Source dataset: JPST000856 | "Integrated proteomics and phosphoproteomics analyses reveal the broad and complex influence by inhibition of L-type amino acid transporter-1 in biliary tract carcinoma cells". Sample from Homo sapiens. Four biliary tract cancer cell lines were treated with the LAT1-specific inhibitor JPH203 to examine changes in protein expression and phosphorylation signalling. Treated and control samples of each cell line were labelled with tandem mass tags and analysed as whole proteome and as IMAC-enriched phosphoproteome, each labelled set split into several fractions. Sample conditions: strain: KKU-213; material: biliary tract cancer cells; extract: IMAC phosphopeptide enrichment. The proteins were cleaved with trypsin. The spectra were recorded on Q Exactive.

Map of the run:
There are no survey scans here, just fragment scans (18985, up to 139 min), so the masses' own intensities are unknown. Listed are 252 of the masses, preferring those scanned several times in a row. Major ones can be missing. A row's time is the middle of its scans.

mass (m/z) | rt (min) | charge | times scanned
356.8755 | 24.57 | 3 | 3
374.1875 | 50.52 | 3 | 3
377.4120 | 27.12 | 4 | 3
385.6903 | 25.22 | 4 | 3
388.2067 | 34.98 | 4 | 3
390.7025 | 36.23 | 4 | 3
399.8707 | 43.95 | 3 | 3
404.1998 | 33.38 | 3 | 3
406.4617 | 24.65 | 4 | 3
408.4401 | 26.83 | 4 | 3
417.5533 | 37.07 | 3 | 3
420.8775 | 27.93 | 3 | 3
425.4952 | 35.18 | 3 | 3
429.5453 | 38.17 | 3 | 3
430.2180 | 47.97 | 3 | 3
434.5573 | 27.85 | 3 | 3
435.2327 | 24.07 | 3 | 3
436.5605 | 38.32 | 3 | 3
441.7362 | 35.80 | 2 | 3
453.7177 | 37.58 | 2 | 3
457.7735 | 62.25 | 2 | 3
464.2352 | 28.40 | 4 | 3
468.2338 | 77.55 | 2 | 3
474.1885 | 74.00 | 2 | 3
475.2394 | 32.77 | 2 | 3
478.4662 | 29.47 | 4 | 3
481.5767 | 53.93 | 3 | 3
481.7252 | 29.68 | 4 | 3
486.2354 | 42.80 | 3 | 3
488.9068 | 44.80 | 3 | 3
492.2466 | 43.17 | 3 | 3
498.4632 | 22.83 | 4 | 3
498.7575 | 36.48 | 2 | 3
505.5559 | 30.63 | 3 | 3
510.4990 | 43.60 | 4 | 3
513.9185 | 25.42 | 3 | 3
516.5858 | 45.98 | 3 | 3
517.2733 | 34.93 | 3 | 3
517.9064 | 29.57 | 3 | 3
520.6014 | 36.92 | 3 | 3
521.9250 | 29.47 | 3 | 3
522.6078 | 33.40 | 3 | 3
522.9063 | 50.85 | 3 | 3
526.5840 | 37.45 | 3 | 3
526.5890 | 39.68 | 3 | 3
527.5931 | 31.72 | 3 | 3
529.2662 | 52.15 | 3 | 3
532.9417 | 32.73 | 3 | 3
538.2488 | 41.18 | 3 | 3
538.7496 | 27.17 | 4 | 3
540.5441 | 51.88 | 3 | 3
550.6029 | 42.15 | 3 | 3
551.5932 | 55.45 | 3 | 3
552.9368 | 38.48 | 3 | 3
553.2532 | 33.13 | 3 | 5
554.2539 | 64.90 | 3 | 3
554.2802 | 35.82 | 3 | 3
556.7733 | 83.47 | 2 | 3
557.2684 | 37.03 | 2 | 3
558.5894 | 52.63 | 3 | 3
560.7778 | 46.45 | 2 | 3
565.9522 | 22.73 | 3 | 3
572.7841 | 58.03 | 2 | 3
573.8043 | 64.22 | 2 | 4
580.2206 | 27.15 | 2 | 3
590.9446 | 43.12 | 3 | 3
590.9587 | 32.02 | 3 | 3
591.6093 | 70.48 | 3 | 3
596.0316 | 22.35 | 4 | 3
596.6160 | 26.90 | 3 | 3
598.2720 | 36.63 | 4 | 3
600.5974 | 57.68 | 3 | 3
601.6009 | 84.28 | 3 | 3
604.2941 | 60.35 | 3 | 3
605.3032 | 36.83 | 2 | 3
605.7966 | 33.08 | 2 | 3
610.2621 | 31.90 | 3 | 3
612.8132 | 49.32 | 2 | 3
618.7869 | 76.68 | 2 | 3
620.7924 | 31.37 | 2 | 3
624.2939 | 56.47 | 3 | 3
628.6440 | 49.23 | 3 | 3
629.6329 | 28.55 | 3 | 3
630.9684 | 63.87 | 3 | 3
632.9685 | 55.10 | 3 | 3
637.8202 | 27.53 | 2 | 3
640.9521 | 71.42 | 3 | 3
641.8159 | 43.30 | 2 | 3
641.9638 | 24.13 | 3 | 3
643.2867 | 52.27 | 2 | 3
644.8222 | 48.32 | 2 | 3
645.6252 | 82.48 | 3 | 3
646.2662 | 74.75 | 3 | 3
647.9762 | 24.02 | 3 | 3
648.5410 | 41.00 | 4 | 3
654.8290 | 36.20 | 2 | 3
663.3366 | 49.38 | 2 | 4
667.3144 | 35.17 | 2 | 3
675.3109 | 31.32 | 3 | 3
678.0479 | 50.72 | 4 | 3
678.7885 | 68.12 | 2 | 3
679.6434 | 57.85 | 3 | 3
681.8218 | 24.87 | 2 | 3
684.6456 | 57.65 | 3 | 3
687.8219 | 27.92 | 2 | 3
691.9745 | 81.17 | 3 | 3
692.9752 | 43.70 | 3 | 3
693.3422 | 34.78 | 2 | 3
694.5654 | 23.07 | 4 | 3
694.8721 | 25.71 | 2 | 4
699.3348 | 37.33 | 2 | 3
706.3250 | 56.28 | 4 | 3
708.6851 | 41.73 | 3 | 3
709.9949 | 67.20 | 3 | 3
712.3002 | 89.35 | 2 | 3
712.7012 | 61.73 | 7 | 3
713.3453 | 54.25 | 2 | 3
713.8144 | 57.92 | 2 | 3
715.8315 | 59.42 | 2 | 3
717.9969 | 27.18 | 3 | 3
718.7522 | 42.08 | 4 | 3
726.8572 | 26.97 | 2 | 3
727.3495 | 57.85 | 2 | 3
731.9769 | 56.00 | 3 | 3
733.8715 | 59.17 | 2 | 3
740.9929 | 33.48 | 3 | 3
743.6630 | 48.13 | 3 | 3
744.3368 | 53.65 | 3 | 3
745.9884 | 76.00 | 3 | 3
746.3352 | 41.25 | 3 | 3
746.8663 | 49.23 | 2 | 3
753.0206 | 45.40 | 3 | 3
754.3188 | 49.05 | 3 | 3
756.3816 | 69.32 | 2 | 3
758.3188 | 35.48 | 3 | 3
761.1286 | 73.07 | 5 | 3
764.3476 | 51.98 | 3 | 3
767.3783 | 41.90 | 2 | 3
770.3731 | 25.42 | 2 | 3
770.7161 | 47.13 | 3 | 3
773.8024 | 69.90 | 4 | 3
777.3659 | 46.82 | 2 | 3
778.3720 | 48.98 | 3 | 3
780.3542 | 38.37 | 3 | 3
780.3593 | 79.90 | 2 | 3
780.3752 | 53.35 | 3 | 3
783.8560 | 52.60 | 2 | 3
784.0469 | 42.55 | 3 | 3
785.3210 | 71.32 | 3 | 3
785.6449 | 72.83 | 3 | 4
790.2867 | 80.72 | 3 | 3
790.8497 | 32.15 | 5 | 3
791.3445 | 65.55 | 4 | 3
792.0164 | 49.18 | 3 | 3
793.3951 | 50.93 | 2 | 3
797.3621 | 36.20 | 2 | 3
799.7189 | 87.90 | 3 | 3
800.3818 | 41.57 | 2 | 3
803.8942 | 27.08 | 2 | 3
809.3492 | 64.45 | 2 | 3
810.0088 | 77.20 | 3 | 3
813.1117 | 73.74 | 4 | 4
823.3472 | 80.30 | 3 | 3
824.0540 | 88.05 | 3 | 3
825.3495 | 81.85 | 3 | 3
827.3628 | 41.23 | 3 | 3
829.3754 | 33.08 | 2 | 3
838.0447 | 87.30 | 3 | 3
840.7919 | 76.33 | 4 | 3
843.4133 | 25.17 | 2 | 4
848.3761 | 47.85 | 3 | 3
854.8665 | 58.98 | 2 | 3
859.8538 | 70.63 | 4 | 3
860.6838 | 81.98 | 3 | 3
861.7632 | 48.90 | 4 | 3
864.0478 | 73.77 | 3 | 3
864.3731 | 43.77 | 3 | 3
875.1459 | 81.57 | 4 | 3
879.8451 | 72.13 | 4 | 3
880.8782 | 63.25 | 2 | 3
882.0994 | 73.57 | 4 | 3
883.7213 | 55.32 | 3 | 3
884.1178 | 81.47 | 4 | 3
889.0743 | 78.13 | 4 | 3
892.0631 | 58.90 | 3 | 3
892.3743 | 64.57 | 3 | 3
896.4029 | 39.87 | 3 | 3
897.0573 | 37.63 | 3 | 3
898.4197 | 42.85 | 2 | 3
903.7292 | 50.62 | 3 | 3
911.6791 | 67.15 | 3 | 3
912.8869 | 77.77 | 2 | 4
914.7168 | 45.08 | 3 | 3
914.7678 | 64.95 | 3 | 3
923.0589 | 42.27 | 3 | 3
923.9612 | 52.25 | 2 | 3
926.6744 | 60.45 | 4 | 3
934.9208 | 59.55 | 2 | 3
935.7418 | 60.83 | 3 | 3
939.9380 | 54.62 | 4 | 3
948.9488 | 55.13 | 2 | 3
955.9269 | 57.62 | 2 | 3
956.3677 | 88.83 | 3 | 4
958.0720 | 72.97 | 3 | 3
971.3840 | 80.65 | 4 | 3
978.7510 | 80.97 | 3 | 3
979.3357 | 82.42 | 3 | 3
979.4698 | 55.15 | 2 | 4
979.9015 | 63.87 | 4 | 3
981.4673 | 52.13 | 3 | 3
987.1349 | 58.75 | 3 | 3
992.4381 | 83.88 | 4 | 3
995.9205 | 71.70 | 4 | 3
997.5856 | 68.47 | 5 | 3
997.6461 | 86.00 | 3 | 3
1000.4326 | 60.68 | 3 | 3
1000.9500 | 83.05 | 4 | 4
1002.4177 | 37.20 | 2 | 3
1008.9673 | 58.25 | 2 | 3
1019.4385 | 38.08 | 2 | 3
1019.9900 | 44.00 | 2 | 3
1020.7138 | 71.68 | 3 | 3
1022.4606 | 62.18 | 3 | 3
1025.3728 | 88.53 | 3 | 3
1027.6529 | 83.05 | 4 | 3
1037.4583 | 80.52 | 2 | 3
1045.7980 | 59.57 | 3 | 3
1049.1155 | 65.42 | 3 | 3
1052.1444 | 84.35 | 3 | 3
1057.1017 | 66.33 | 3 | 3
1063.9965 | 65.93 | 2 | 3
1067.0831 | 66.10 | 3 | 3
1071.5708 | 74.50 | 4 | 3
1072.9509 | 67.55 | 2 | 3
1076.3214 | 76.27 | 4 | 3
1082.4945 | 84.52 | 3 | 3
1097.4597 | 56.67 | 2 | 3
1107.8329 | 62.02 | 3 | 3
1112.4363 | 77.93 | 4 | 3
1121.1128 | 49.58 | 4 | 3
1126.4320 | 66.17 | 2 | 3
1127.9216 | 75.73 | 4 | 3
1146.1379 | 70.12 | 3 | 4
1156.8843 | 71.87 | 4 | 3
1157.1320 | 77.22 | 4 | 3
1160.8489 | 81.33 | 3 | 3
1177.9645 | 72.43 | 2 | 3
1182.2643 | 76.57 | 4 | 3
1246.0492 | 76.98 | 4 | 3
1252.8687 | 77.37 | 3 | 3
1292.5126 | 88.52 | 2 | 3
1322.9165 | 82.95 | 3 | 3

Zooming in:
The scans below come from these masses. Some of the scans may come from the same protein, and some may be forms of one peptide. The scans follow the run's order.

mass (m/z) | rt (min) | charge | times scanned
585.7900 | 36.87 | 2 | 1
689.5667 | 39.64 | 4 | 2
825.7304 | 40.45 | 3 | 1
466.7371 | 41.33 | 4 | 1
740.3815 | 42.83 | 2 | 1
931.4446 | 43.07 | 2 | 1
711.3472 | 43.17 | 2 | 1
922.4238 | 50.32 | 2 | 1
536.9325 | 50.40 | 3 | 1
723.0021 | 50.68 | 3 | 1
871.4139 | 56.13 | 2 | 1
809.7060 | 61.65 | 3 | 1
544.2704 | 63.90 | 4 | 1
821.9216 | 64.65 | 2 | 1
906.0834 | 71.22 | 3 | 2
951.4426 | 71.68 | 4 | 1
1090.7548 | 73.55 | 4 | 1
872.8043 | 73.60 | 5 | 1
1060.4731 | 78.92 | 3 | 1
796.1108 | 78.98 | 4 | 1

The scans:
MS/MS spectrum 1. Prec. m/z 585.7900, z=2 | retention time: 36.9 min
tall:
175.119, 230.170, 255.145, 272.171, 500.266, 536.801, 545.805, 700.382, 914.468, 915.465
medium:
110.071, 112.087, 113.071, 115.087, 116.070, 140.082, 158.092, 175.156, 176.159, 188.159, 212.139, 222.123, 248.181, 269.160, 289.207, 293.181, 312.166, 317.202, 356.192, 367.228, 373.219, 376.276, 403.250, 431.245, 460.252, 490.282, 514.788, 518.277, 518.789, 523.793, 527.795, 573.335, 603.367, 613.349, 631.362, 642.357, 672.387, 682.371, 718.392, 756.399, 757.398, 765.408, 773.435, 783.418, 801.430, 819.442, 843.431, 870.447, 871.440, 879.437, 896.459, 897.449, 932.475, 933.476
Assignment: (+229.16)-SNS(+79.97)LSTPR - likely, 80% / (+229.16)-SNSLS(+79.97)TPR - long shot, 15%
The fragments leave the site open.
Source protein: Centrosomal protein of 170 kDa protein B (CEP170B, Q9Y4F5)
Peak annotations, taking the likeliest candidate:
imm R-NH3: 112.087
y1-NH3: 158.092
y1: 175.119
tag ion: 230.170
y2-NH3: 255.145
y2: 272.171
a1: 289.207
b1: 317.202
y3-NH3: 356.192
y3: 373.219
a2: 403.250
b2: 431.245
y4: 460.252
b3-H3PO4: 500.266
precursor-H3PO4++: 536.801
y5: 573.335
b4-H3PO4: 613.349
y6-H3PO4: 642.357
b5-H3PO4: 700.382
y7-H3PO4: 756.399
b6-H3PO4: 801.430

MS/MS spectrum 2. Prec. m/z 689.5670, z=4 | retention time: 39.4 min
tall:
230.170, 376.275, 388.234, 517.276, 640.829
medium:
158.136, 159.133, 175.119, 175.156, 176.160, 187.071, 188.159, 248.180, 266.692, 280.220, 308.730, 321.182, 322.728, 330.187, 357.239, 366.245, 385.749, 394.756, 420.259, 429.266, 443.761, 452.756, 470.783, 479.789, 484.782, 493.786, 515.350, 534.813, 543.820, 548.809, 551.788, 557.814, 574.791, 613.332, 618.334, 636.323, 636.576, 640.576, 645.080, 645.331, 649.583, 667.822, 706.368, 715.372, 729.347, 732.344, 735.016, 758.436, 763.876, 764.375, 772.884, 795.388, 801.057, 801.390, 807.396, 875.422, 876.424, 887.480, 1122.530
Assignment: (+229.16)-K(+229.16)GS(+79.97)GS(+79.97)EQEGEDEEGGERK(+229.16) - near certain, 98%
Source protein: RNA polymerase-associated protein CTR9 homolog (CTR9, Q6PD62)
Peak annotations:
tag ion: 230.170
y2++: 266.692
b2++: 322.728
b3-H3PO4++: 357.239
y1: 376.275
b4-H3PO4++: 385.749
y5++: 388.234
y6++: 452.756
y2-NH3: 515.350
y7++: 517.276
y8++: 574.791
y10++: 667.822
y11++: 732.344
y5-NH3: 758.436
y6-NH3: 887.480

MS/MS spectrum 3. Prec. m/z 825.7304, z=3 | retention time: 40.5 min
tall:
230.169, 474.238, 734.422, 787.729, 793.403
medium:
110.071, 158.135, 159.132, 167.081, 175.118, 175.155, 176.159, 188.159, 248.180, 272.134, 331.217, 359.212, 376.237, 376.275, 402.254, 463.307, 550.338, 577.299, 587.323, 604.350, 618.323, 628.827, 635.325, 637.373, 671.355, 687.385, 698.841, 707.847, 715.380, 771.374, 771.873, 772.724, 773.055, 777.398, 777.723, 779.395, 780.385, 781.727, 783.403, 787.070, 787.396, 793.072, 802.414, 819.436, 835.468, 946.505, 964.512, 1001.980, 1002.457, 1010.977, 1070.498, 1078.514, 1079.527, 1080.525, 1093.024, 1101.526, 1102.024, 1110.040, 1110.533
Assignment: (+229.16)-EDLQSS(+79.97)RDRDETPSSSK(+229.16) - very likely, 85% / (+229.16)-EDLQS(+79.97)SRDRDETPSSSK(+229.16) - long shot, 10%
The fragments leave the site open.
Source protein: Endoplasmic reticulum membrane adapter protein XK (XK, P51811)
Peak annotations, taking the likeliest candidate:
tag ion: 230.169
a1: 331.217
b1: 359.212
y1: 376.275
y2: 463.307
b2: 474.238
y3: 550.338
b3: 587.323
y9++: 618.323
y4: 637.373
a4: 687.385
b4: 715.380
y5: 734.422
b11-H3PO4++: 771.873
precursor-H3PO4+++: 793.072
b5: 802.414
y6: 835.468
y7-H2O: 946.505
y7: 964.512

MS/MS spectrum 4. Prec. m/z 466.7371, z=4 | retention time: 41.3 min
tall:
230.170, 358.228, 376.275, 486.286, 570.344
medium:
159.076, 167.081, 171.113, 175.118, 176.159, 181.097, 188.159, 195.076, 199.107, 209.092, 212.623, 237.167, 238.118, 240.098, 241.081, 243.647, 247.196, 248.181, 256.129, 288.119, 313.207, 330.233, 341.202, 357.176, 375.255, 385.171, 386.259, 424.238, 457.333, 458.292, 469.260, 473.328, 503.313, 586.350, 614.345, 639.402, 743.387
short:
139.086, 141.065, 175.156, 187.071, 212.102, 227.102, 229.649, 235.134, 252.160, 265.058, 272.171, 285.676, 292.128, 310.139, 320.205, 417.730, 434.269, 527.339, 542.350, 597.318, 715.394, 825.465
Assignment: (+229.16)-QQQEPTGEPS(+79.97)PK(+229.16) - near certain, 99%
Source protein: High mobility group protein HMGI-C (HMGA2, P52926)
Peak annotations:
tag ion: 230.170
y2++: 237.167
internal-PTG-H2O: 238.118
internal-PTG: 256.129
internal-TGE: 288.119
y4-H3PO4++: 320.205
a1: 330.233
b1: 358.228
y1: 376.275
internal-EPTG: 385.171
a2: 458.292
b2-NH3: 469.260
y2: 473.328
b2: 486.286
y3-H3PO4: 542.350
a3: 586.350
b3-NH3: 597.318
b3: 614.345
y4-H3PO4: 639.402
a4: 715.394
b4: 743.387
y6-H3PO4: 825.465

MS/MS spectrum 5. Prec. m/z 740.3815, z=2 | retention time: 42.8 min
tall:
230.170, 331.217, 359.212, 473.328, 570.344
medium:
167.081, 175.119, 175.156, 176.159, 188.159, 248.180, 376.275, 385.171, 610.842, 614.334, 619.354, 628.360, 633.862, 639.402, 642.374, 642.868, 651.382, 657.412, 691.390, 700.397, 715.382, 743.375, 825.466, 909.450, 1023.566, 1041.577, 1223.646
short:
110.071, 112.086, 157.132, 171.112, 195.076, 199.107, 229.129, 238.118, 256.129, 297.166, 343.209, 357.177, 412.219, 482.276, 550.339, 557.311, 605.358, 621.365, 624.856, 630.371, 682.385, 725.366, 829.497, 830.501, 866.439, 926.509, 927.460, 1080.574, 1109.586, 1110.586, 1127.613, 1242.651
Relative to scan 4, this peptide measures about 384.17 Da lighter. Recurring here: that scan's y1 and y2. Shifted by that mass: that scan's b4 to 359.212 (b1 here).
Assignment: (+229.16)-EPTGEPS(+79.97)PK(+229.16) - near certain, 99%
Source protein: High mobility group protein HMGI-C (HMGA2, P52926)
Peak annotations:
internal-PT-CO: 171.112
internal-PT: 199.107
tag ion: 230.170
internal-PTG-H2O: 238.118
internal-PTG: 256.129
a1: 331.217
b1: 359.212
y1: 376.275
internal-PTGE: 385.171
y2: 473.328
b3: 557.311
b4: 614.334
y4-H3PO4: 639.402
precursor-H3PO4++: 691.390
a5: 715.382
b5-H2O: 725.366
b5: 743.375
y6-H3PO4: 825.466
b7-H3PO4: 909.450
y7-H3PO4: 926.509
y8-H3PO4: 1023.566

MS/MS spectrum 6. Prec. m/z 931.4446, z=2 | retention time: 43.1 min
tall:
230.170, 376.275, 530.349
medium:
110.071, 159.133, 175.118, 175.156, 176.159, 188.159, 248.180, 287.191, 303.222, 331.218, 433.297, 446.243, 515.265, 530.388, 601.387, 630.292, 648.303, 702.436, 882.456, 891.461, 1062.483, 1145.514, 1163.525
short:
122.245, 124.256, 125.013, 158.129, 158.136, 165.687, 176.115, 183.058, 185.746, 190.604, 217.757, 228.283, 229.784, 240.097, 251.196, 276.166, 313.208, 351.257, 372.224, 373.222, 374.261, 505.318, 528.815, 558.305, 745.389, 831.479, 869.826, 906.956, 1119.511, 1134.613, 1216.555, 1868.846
Assignment: (+229.16)-TDS(+79.97)DTTTETAPGK(+229.16) - likely, 70% / (+229.16)-TDSDT(+79.97)TTETAPGK(+229.16) - long shot, 15% / (+229.16)-TDSDTT(+79.97)TETAPGK(+229.16) - long shot, 5%
The fragments leave the site open.
Source protein: Histamine H1 receptor (HRH1, P35367)
Peak annotations, taking the likeliest candidate:
tag ion: 230.170
a1: 303.222
b1: 331.218
y1: 376.275
y2: 433.297
b2: 446.243
b3-H3PO4: 515.265
y3: 530.349
y4: 601.387
b4-H3PO4: 630.292
y5: 702.436
y6: 831.479
precursor-H3PO4++: 882.456
b8-H3PO4: 1062.483
y9: 1134.613
b9-H3PO4: 1163.525

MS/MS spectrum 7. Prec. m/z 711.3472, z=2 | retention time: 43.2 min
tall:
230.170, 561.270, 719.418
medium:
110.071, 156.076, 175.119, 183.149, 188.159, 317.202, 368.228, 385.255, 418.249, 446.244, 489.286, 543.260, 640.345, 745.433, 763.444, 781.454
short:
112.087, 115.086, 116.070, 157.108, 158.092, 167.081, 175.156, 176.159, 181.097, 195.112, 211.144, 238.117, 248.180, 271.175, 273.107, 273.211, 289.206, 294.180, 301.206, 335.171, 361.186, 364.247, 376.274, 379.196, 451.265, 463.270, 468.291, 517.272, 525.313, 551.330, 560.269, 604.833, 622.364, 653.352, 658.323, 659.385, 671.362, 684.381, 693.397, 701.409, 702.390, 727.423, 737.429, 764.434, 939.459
Assignment: (+229.16)-SEDPPTT(+79.97)PIR - very likely, 95% / (+229.16)-SEDPPT(+79.97)TPIR - long shot, 5%
The fragments leave the site open.
Source protein: TP53-binding protein 1 (TP53BP1, Q12888)
Peak annotations, taking the likeliest candidate:
imm R-NH3: 112.087
y1-H2O: 157.108
y1-NH3: 158.092
y1: 175.119
internal-PI-CO: 183.149
internal-PP: 195.112
internal-PI: 211.144
tag ion: 230.170
y2-NH3: 271.175
a1: 289.206
b1: 317.202
y3-NH3: 368.228
y3: 385.255
a2: 418.249
b2: 446.244
y4-H3PO4: 468.291
b3-H2O: 543.260
b3: 561.270
b4: 658.323
y7-H3PO4: 763.444
b7-H3PO4: 939.459

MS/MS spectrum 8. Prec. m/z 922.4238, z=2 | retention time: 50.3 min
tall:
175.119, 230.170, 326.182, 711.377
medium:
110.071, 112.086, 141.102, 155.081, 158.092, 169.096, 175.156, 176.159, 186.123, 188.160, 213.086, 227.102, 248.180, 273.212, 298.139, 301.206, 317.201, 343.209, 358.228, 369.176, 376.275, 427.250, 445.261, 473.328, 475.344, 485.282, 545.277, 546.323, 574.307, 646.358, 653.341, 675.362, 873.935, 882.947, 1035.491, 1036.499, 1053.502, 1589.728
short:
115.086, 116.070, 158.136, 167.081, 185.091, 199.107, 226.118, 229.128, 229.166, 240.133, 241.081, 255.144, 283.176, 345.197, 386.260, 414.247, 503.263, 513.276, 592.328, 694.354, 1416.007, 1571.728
Assignment: (+229.16)-AGSFTGTS(+79.97)DPEAAPAR - toss-up, 40% / (+229.16)-AGSFTGT(+79.97)SDPEAAPAR - long shot, 30% / (+229.16)-AGSFT(+79.97)GTSDPEAAPAR - long shot, 25%
The fragments leave the site open.
Source protein: Centrosomal protein of 170 kDa protein B (CEP170B, Q9Y4F5)
Peak annotations, taking the likeliest candidate:
imm R-NH3: 112.086
internal-AP-CO: 141.102
y1-NH3: 158.092
internal-AP: 169.096
y1: 175.119
internal-DP-CO: 185.091
internal-PE-CO: 199.107
internal-DP: 213.086
internal-PE: 227.102
y2-NH3: 229.128
tag ion: 230.170
internal-AAP: 240.133
a1: 273.212
internal-PEA: 298.139
b1: 301.206
y3-NH3: 326.182
y3: 343.209
b2: 358.228
internal-PEAA: 369.176
y4: 414.247
b3-H2O: 427.250
b3: 445.261
y5: 485.282
b4: 592.328
b5-H2O: 675.362
y7-NH3: 694.354
y7: 711.377
b9-H3PO4: 1035.491
b9-H3PO4 M+1: 1036.499
y11-H3PO4: 1053.502

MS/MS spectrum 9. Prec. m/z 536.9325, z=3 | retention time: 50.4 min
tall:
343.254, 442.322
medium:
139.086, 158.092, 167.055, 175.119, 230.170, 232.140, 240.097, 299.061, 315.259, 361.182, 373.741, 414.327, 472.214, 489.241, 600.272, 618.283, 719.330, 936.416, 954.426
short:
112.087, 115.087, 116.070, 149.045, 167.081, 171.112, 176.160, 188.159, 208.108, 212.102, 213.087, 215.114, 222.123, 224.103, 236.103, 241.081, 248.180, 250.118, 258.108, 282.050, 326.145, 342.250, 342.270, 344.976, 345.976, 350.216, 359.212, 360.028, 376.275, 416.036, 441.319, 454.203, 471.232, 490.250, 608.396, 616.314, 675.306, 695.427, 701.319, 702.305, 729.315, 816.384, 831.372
Assignment: (+229.16)-IVPSS(+79.97)PTEQEGR - likely, 70% / (+229.16)-IVPS(+79.97)SPTEQEGR - long shot, 25%
The fragments leave the site open.
Source protein: TP53-binding protein 1 (TP53BP1, Q12888)
Peak annotations, taking the likeliest candidate:
imm R-NH3: 112.087
y1-NH3: 158.092
y1: 175.119
y2-NH3: 215.114
tag ion: 230.170
y2: 232.140
internal-EQ-H2O: 240.097
internal-EQ: 258.108
a1: 315.259
b1: 343.254
y3: 361.182
a2: 414.327
b2: 442.322
y4-H2O: 471.232
y4-NH3: 472.214
y4: 489.241
y5-H2O: 600.272
b4-H2O: 608.396
y5: 618.283
b5-H3PO4: 695.427
y6-H2O: 701.319
y6-NH3: 702.305
y6: 719.330
y7: 816.384

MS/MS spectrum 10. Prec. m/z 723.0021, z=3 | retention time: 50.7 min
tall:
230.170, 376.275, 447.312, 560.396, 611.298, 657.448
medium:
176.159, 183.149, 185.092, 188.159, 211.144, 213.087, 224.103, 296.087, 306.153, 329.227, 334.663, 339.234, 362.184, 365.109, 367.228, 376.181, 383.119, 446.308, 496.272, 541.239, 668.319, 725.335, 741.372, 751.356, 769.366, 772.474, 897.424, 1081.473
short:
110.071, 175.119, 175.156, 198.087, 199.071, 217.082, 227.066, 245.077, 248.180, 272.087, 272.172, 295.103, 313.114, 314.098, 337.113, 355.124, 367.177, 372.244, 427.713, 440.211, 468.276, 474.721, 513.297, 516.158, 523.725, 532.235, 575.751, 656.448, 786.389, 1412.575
Assignment: (+229.16)-HEDGTQS(+79.97)DSEDPLAK(+229.16) - likely, 80% / (+229.16)-HEDGT(+79.97)QSDSEDPLAK(+229.16) - long shot, 15%
The fragments leave the site open.
Source protein: Centrosomal protein of 170 kDa protein B (CEP170B, Q9Y4F5)
Peak annotations, taking the likeliest candidate:
imm H: 110.071
internal-PL-CO: 183.149
internal-DP-CO: 185.092
internal-SE-H2O: 199.071
internal-PL: 211.144
internal-DP: 213.087
internal-SE: 217.082
internal-ED-H2O: 227.066
tag ion: 230.170
internal-ED: 245.077
b3++: 306.153
y4++: 329.227
b4++: 334.663
a1: 339.234
b1: 367.228
b5-H2O++: 376.181
y1: 376.275
b6-H2O++: 440.211
y2: 447.312
a2: 468.276
b2: 496.272
b8-H3PO4++: 541.239
y3: 560.396
b3: 611.298
y4: 657.448
b4: 668.319
a5: 741.372
b5-H2O: 751.356
b5: 769.366
y5: 772.474
b6: 897.424
b8-H3PO4: 1081.473
b11-H3PO4: 1412.575

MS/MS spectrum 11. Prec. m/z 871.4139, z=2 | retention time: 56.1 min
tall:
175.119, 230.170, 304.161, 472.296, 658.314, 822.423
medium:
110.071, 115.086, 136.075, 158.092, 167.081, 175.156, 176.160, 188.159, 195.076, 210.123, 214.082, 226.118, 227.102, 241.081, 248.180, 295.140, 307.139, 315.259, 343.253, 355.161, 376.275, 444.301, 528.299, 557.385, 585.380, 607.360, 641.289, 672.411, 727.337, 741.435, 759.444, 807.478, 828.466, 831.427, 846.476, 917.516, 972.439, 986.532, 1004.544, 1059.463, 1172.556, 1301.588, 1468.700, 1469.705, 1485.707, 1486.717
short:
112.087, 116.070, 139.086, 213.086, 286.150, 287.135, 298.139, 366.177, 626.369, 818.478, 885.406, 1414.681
Assignment: (+229.16)-LELSSSAS(+79.97)PQEER - near certain, 99%
Source protein: Activating molecule in BECN1-regulated autophagy protein 1 (AMBRA1, Q9C0C7)
Peak annotations:
imm R-NH3: 112.087
y1-NH3: 158.092
y1: 175.119
internal-PQ: 226.118
tag ion: 230.170
y2-H2O: 286.150
y2-NH3: 287.135
y2: 304.161
a1: 315.259
b1: 343.253
internal-PQE: 355.161
a2: 444.301
b2: 472.296
a3: 557.385
b3: 585.380
y5-NH3: 641.289
y5: 658.314
b4: 672.411
y6-H3PO4: 727.337
b5-H2O: 741.435
b5: 759.444
a6: 818.478
precursor-H3PO4++: 822.423
b6-H2O: 828.466
b6: 846.476
y8-H3PO4: 885.406
b7: 917.516
y9-H3PO4: 972.439
b8-H3PO4: 986.532
y10-H3PO4: 1059.463
y11-H3PO4: 1172.556
y12-H3PO4: 1301.588

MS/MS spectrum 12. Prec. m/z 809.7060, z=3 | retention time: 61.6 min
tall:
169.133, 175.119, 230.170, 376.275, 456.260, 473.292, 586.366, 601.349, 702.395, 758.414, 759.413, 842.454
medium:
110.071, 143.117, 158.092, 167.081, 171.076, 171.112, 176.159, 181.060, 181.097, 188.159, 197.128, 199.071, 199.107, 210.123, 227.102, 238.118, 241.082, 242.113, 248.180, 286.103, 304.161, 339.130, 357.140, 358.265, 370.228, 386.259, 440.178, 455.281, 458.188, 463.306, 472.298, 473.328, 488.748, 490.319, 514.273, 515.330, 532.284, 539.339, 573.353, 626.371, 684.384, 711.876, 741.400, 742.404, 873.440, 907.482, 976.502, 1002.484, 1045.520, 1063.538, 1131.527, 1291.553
Assignment: (+229.16)-GVSQTGT(+79.97)PVC(+57.02)EEDGDAGLGIR - near certain, 99%
Source protein: TP53-binding protein 1 (TP53BP1, Q12888)
Peak annotations:
internal-GL-CO: 143.117
y1-NH3: 158.092
internal-PV-CO: 169.133
internal-GL: 171.112
y1: 175.119
internal-PV: 197.128
tag ion: 230.170
a2: 358.265
b2: 386.259
b3-H2O: 455.281
b3: 473.292
y5: 515.330
a4: 573.353
y6: 586.366
b4: 601.349
b5-H2O: 684.384
b5: 702.395
y8: 758.414
b6: 759.413
b7-H3PO4: 842.454
y9: 873.440
y10: 1002.484
y11: 1131.527
y12: 1291.553

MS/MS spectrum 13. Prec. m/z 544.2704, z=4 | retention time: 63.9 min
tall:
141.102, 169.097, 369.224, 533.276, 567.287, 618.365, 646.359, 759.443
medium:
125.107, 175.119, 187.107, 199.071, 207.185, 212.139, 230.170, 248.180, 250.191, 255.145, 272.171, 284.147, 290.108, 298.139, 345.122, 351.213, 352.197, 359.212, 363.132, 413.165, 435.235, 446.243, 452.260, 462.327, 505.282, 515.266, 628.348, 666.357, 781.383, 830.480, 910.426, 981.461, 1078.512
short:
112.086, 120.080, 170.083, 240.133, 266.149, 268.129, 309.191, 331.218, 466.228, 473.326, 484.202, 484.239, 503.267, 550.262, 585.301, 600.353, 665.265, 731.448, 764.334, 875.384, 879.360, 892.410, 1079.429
Assignment: (+229.16)-ESSIIAPAPAEDVDT(+79.97)PPR - near certain, 99%
Source protein: Histone-lysine N-methyltransferase EZH2 (EZH2, Q15910)
Peak annotations:
imm R-NH3: 112.086
internal-AP-CO: 141.102
internal-AP: 169.097
y1: 175.119
tag ion: 230.170
internal-APA: 240.133
y2-NH3: 255.145
internal-PAP: 266.149
y2: 272.171
y5-H3PO4++: 284.147
internal-PAE: 298.139
a1: 331.218
y3-H2O: 351.213
y3-NH3: 352.197
b1: 359.212
y3: 369.224
internal-PAED: 413.165
b2: 446.243
y4-H3PO4: 452.260
internal-PAPAE: 466.228
a3: 505.282
b3-H2O: 515.266
b3: 533.276
y5-H3PO4: 567.287
a4: 618.365
b4-H2O: 628.348
b4: 646.359
y5: 665.265
y6-H3PO4: 666.357
a5: 731.448
b5: 759.443
y6: 764.334
y7-H3PO4: 781.383
b6: 830.480
y7: 879.360
y8-H3PO4: 910.426
y9-H3PO4: 981.461
y10-H3PO4: 1078.512
y9: 1079.429

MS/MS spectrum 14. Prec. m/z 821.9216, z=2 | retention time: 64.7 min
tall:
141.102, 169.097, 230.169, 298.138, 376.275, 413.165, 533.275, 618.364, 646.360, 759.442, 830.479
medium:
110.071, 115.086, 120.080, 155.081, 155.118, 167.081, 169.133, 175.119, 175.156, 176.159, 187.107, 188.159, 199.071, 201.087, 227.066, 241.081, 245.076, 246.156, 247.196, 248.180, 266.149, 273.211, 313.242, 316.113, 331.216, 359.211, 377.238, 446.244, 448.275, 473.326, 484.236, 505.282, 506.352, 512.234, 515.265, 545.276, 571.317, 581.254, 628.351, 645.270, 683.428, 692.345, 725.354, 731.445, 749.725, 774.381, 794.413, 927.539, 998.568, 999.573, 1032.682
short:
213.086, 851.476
Against scan 13, this peptide measures about 531.22 Da lighter. The peaks in common include that scan's b1, b2, b3, b4, b5 and b6.
Assignment: (+229.16)-ESSIIAPAPAEDVD - near certain, 99%
Source protein: Histone-lysine N-methyltransferase EZH2 (EZH2, Q15910)
Peak annotations:
tag ion: 230.169
internal-PAP: 266.149
internal-PAE: 298.138
internal-AED: 316.113
a1: 331.216
b1: 359.211
internal-PAED: 413.165
b2: 446.244
a3: 505.282
internal-PAEDV: 512.234
b3-H2O: 515.265
b3: 533.275
internal-PAPAED: 581.254
a4: 618.364
b4-H2O: 628.351
y6: 645.270
b4: 646.360
a5: 731.445
b5: 759.442
b6: 830.479
b7: 927.539
b8: 998.568
b8 M+1: 999.573

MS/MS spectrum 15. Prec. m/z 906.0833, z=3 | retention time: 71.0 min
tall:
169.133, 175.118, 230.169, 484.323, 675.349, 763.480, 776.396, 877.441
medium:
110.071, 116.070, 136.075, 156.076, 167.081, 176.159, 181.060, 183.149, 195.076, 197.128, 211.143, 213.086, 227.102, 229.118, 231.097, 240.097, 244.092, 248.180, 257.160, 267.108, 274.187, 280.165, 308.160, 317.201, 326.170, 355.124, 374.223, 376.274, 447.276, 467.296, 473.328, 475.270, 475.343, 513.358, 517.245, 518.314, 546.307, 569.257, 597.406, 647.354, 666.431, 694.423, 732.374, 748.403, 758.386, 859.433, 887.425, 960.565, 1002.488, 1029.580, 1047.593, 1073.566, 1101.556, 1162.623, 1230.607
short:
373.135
Assignment: (+229.16)-SGTAETEPVEQDS(+79.97)SQPS(+79.97)LPLVR - likely, 65% / (+229.16)-SGTAETEPVEQDSS(+79.97)QPS(+79.97)LPLVR - long shot, 35%
The fragments leave the site open.
Source protein: TP53-binding protein 1 (TP53BP1, Q12888)
Peak annotations, taking the likeliest candidate:
internal-PV-CO: 169.133
y1: 175.118
internal-LP-CO: 183.149
internal-PV: 197.128
internal-LP: 211.143
internal-ET-H2O: 213.086
internal-EP: 227.102
internal-VE: 229.118
tag ion: 230.169
internal-ET: 231.097
internal-QD: 244.092
y2-NH3: 257.160
y2: 274.187
internal-EPV-H2O: 308.160
b1: 317.201
internal-EPV: 326.170
internal-EQD-H2O: 355.124
internal-EQD: 373.135
b2: 374.223
a3: 447.276
y4-NH3: 467.296
b3: 475.270
y4: 484.323
a4: 518.314
b4: 546.307
internal-PVEQD: 569.257
y5: 597.406
a5: 647.354
y6-H3PO4: 666.431
b5: 675.349
a6: 748.403
b6-H2O: 758.386
y7-H3PO4: 763.480
b6: 776.396
b7-H2O: 887.425
b8: 1002.488
a9: 1073.566
b9: 1101.556
b10: 1230.607

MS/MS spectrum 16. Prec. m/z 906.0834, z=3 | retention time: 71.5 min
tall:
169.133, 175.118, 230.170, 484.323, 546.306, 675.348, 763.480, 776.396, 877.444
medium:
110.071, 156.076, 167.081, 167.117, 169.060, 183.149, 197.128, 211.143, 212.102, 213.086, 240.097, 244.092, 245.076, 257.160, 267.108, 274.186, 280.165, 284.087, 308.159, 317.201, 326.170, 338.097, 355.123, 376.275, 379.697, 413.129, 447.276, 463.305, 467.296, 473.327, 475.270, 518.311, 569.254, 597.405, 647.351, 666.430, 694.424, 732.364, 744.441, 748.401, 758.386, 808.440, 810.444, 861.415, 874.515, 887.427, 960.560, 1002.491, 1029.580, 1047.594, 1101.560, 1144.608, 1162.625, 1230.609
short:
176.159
Assignment: (+229.16)-SGTAETEPVEQDS(+79.97)SQPS(+79.97)LPLVR - toss-up, 60% / (+229.16)-SGTAETEPVEQDSS(+79.97)QPS(+79.97)LPLVR - long shot, 35%
The fragments leave the site open.
Source protein: TP53-binding protein 1 (TP53BP1, Q12888)
Peak annotations, taking the likeliest candidate:
internal-PV-CO: 169.133
y1: 175.118
internal-LP-CO: 183.149
internal-PV: 197.128
internal-LP: 211.143
tag ion: 230.170
internal-QD: 244.092
y2-NH3: 257.160
y2: 274.186
internal-EPV-H2O: 308.159
b1: 317.201
internal-EPV: 326.170
a3: 447.276
y4-NH3: 467.296
b3: 475.270
y4: 484.323
a4: 518.311
b4: 546.306
internal-PVEQD: 569.254
y5: 597.405
a5: 647.351
y6-H3PO4: 666.430
b5: 675.348
a6: 748.401
b6-H2O: 758.386
y7-H3PO4: 763.480
b6: 776.396
b7-H2O: 887.427
b8: 1002.491
b9: 1101.560
b10: 1230.609

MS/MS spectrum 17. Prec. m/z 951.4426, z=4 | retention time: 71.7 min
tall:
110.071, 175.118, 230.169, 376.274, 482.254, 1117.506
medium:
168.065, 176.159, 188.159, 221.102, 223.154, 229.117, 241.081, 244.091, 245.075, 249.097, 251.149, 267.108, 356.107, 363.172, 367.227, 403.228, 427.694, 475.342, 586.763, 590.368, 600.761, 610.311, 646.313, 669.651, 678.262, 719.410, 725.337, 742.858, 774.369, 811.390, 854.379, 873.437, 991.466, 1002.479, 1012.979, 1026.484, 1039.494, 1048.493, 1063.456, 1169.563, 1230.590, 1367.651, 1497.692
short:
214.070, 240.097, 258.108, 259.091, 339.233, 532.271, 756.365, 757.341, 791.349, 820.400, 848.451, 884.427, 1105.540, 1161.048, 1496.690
Assignment: (+229.16)-HDGADETS(+79.97)EK(+229.16)EQQEAIEHIDEVQNEIDR - likely, 65% / (+229.16)-HDGADET(+79.97)SEK(+229.16)EQQEAIEHIDEVQNEIDR - long shot, 35%
The fragments leave the site open.
Source protein: Isoform 2 of Protein SET (SET, Q01105-2)
Peak annotations, taking the likeliest candidate:
imm H: 110.071
y1: 175.118
internal-HI-CO: 223.154
internal-ID: 229.117
tag ion: 230.169
internal-EQ-H2O: 240.097
internal-NE: 244.091
internal-DE: 245.075
internal-EH-H2O: 249.097
internal-HI: 251.149
internal-EQ: 258.108
internal-EH: 267.108
a1: 339.233
b5++: 363.172
b1: 367.227
y3: 403.228
b6++: 427.694
b2: 482.254
y4: 532.271
b4: 610.311
y5: 646.313
b5: 725.337
y6-H2O: 756.365
y6-NH3: 757.341
y6: 774.369
b11-H3PO4++: 820.400
b6: 854.379
y7: 873.437
b12-H3PO4++: 884.427
y8: 1002.479
b14-H3PO4++: 1012.979
b15-H3PO4++: 1048.493
y9: 1117.506
b17-H3PO4++: 1169.563
y10: 1230.590
y11: 1367.651
y12: 1496.690
y12 M+1: 1497.692

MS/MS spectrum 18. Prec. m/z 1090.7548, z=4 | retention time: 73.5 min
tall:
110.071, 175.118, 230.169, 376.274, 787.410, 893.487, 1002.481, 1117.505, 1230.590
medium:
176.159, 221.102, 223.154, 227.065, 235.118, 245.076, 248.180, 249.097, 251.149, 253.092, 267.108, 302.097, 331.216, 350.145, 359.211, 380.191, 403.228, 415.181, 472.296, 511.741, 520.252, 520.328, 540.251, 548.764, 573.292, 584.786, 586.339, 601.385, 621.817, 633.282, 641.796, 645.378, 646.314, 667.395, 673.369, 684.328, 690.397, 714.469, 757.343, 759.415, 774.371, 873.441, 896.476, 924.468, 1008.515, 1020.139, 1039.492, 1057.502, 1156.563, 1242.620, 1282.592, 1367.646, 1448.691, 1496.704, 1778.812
Assignment: (+229.16)-ELNSNHDGADETS(+79.97)EK(+229.16)EQQEAIEHIDEVQNEIDR - toss-up, 55% / (+229.16)-ELNSNHDGADET(+79.97)SEK(+229.16)EQQEAIEHIDEVQNEIDR - toss-up, 40%
The fragments leave the site open.
Source protein: Isoform 2 of Protein SET (SET, Q01105-2)
Peak annotations, taking the likeliest candidate:
imm H: 110.071
y1: 175.118
internal-HI-CO: 223.154
internal-DE-H2O: 227.065
tag ion: 230.169
internal-DE: 245.076
internal-EH-H2O: 249.097
internal-HI: 251.149
internal-HD: 253.092
internal-EH: 267.108
a1: 331.216
b1: 359.211
internal-IEH: 380.191
y3: 403.228
b2: 472.296
b7-NH3++: 511.741
b7++: 520.252
b8-NH3++: 540.251
b8++: 548.764
b3: 586.339
b10-NH3++: 633.282
b10++: 641.796
a4: 645.378
y5: 646.314
b4: 673.369
y11++: 684.328
y6-NH3: 757.343
a5: 759.415
y6: 774.371
b5: 787.410
y7: 873.441
a6: 896.476
b6: 924.468
y8: 1002.481
b7: 1039.492
y9: 1117.505
y10: 1230.590
b10: 1282.592
y11: 1367.646
y12: 1496.704

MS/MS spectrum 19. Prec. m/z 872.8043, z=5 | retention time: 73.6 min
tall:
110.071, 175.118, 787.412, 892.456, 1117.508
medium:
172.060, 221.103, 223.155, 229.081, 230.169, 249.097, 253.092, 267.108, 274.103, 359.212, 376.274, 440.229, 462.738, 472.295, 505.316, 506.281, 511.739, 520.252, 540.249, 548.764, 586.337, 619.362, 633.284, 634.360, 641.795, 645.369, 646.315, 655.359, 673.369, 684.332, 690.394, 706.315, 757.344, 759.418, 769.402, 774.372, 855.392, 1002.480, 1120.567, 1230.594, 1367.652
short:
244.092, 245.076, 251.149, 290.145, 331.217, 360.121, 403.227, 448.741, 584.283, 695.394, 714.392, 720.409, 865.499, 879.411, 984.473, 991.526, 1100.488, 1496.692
Assignment: (+229.16)-ELNSNHDGADETS(+79.97)EK(+229.16)EQQEAIEHIDEVQNEIDR - toss-up, 60% / (+229.16)-ELNSNHDGADET(+79.97)SEK(+229.16)EQQEAIEHIDEVQNEIDR - long shot, 35%
The fragments leave the site open.
Source protein: Isoform 2 of Protein SET (SET, Q01105-2)
Peak annotations, taking the likeliest candidate:
imm H: 110.071
y1: 175.118
internal-HI-CO: 223.155
tag ion: 230.169
internal-NE: 244.092
internal-DE: 245.076
internal-EH-H2O: 249.097
internal-HI: 251.149
internal-HD: 253.092
internal-EH: 267.108
y2: 290.145
a1: 331.217
b1: 359.212
y3: 403.227
b6++: 462.738
b2: 472.295
b7-NH3++: 511.739
b7++: 520.252
b8-NH3++: 540.249
b8++: 548.764
b9++: 584.283
b3: 586.337
b10-NH3++: 633.284
b10++: 641.795
y5: 646.315
b4-H2O: 655.359
b4: 673.369
y11++: 684.332
b11++: 706.315
y6-NH3: 757.344
a5: 759.418
b5-H2O: 769.402
y6: 774.372
b5: 787.412
y8-H2O: 984.473
y8: 1002.480
y9-NH3: 1100.488
y9: 1117.508
y10: 1230.594
y11: 1367.652
y12: 1496.692

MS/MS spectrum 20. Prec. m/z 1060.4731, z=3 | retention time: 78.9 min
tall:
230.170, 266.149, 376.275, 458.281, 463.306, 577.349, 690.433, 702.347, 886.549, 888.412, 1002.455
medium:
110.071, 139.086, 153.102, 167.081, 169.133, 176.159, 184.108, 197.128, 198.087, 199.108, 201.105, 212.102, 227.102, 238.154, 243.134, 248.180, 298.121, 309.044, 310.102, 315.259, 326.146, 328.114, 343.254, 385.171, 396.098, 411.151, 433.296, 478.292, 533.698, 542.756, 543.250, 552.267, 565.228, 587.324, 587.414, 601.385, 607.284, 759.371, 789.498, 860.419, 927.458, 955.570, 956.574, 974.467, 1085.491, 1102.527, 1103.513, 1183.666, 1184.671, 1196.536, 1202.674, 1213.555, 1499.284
Assignment: (+229.16)-IDEDGENT(+79.97)QIEDTEPMS(+79.97)PVLNSK(+229.16) - very likely, 95%
Source protein: TP53-binding protein 1 (TP53BP1, Q12888)
Peak annotations:
internal-PV-CO: 169.133
internal-PV: 197.128
internal-EP-CO: 199.108
internal-EP: 227.102
tag ion: 230.170
internal-IE: 243.134
a1: 315.259
b1: 343.254
y1: 376.275
internal-PMS(+79.97): 396.098
b2: 458.281
y2: 463.306
y7-H3PO4++: 478.292
y3: 577.349
b3: 587.324
y4: 690.433
b4: 702.347
b5: 759.371
y5: 789.498
a6: 860.419
y6: 886.549
b6: 888.412
y7-H3PO4: 955.570
y7-H3PO4 M+1: 956.574
b7: 1002.455
b8-H3PO4: 1085.491
y9-H3PO4: 1183.666
b9-H3PO4: 1213.555

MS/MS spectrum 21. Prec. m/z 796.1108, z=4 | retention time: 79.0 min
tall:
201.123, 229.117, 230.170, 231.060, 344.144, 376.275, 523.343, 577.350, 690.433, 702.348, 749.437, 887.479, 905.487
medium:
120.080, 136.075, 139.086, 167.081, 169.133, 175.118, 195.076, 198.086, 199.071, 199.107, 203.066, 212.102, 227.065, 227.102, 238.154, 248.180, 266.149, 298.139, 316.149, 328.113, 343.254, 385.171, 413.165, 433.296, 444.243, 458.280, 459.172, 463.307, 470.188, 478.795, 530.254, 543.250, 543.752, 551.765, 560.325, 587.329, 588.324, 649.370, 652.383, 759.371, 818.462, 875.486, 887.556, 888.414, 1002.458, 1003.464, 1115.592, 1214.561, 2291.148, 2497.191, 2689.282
Assignment: (+229.16)-IDEDGENT(+79.97)QIEDTEPMS(+79.97)PVLNSK(+229.16) at M+2 - likely, 75% / (+229.16)-IDEDGENT(+79.97)QIEDT(+79.97)EPMSPVLNSK(+229.16) at M+2 - long shot, 20%
The fragments leave the site open.
Source protein: TP53-binding protein 1 (TP53BP1, Q12888)
Peak annotations, taking the likeliest candidate:
tag ion: 230.170
b1: 343.254
y1: 376.275
b2: 458.280
y2: 463.307
y3-NH3: 560.325
y3: 577.350
b3: 587.329
y4: 690.433
b4: 702.348
b5: 759.371
b6: 888.414
b7: 1002.458
b7 M+1: 1003.464

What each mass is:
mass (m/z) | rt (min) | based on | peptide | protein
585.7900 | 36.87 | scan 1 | (+229.16)-SNS(+79.97)LSTPR (site uncertain) | CEP170B
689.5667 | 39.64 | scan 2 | (+229.16)-K(+229.16)GS(+79.97)GS(+79.97)EQEGEDEEGGERK(+229.16) | CTR9
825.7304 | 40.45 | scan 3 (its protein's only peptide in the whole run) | (+229.16)-EDLQSS(+79.97)RDRDETPSSSK(+229.16) (site uncertain) | XK (rests on one peptide)
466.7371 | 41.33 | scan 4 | (+229.16)-QQQEPTGEPS(+79.97)PK(+229.16) | HMGA2
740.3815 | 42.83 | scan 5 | (+229.16)-EPTGEPS(+79.97)PK(+229.16) | HMGA2
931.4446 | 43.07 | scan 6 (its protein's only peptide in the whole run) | (+229.16)-TDS(+79.97)DTTTETAPGK(+229.16) (site uncertain) | HRH1 (rests on one peptide)
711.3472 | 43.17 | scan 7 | (+229.16)-SEDPPTT(+79.97)PIR (site uncertain) | TP53BP1
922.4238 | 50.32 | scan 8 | (+229.16)-AGSFTGTS(+79.97)DPEAAPAR (site uncertain) | CEP170B
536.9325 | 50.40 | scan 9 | (+229.16)-IVPSS(+79.97)PTEQEGR (site uncertain) | TP53BP1
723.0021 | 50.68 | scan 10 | (+229.16)-HEDGTQS(+79.97)DSEDPLAK(+229.16) (site uncertain) | CEP170B
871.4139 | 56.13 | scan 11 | (+229.16)-LELSSSAS(+79.97)PQEER | AMBRA1
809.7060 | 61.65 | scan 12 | (+229.16)-GVSQTGT(+79.97)PVC(+57.02)EEDGDAGLGIR | TP53BP1
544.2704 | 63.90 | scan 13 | (+229.16)-ESSIIAPAPAEDVDT(+79.97)PPR | EZH2
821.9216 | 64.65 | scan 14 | (+229.16)-ESSIIAPAPAEDVD | EZH2
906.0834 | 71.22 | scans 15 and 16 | (+229.16)-SGTAETEPVEQDS(+79.97)SQPS(+79.97)LPLVR (site uncertain) | TP53BP1
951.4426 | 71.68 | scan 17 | (+229.16)-HDGADETS(+79.97)EK(+229.16)EQQEAIEHIDEVQNEIDR (site uncertain) | SET
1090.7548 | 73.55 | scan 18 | (+229.16)-ELNSNHDGADETS(+79.97)EK(+229.16)EQQEAIEHIDEVQNEIDR (site uncertain) | SET
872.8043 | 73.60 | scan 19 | (+229.16)-ELNSNHDGADETS(+79.97)EK(+229.16)EQQEAIEHIDEVQNEIDR (site uncertain) | SET
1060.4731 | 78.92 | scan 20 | (+229.16)-IDEDGENT(+79.97)QIEDTEPMS(+79.97)PVLNSK(+229.16) | TP53BP1
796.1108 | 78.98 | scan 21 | (+229.16)-IDEDGENT(+79.97)QIEDTEPMS(+79.97)PVLNSK(+229.16) at M+2 (site uncertain) | TP53BP1

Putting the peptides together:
- Scans 1, 8 and 10: 3 peptides of Centrosomal protein of 170 kDa protein B (CEP170B, Q9Y4F5). These scans cover residues 354-368, 1112-1119 and 1177-1192 of its 1589 residues.
- Scans 4 and 5: 2 peptides of High mobility group protein HMGI-C (HMGA2, P52926). These scans cover residues 35-46 of its 109 residues.
- Scans 7, 9, 12, 15, 16, 20 and 21: 5 peptides of TP53-binding protein 1 (TP53BP1, Q12888). These scans cover residues 376-387, 536-558, 818-839, 1050-1059 and 1366-1386 of its 1972 residues.
- Scans 13 and 14: 2 peptides of Histone-lysine N-methyltransferase EZH2 (EZH2, Q15910). These scans cover residues 473-490 of its 746 residues.
- Scans 17, 18 and 19: 2 peptides of Isoform 2 of Protein SET (SET, Q01105-2). These scans cover residues 12-44 of its 277 residues.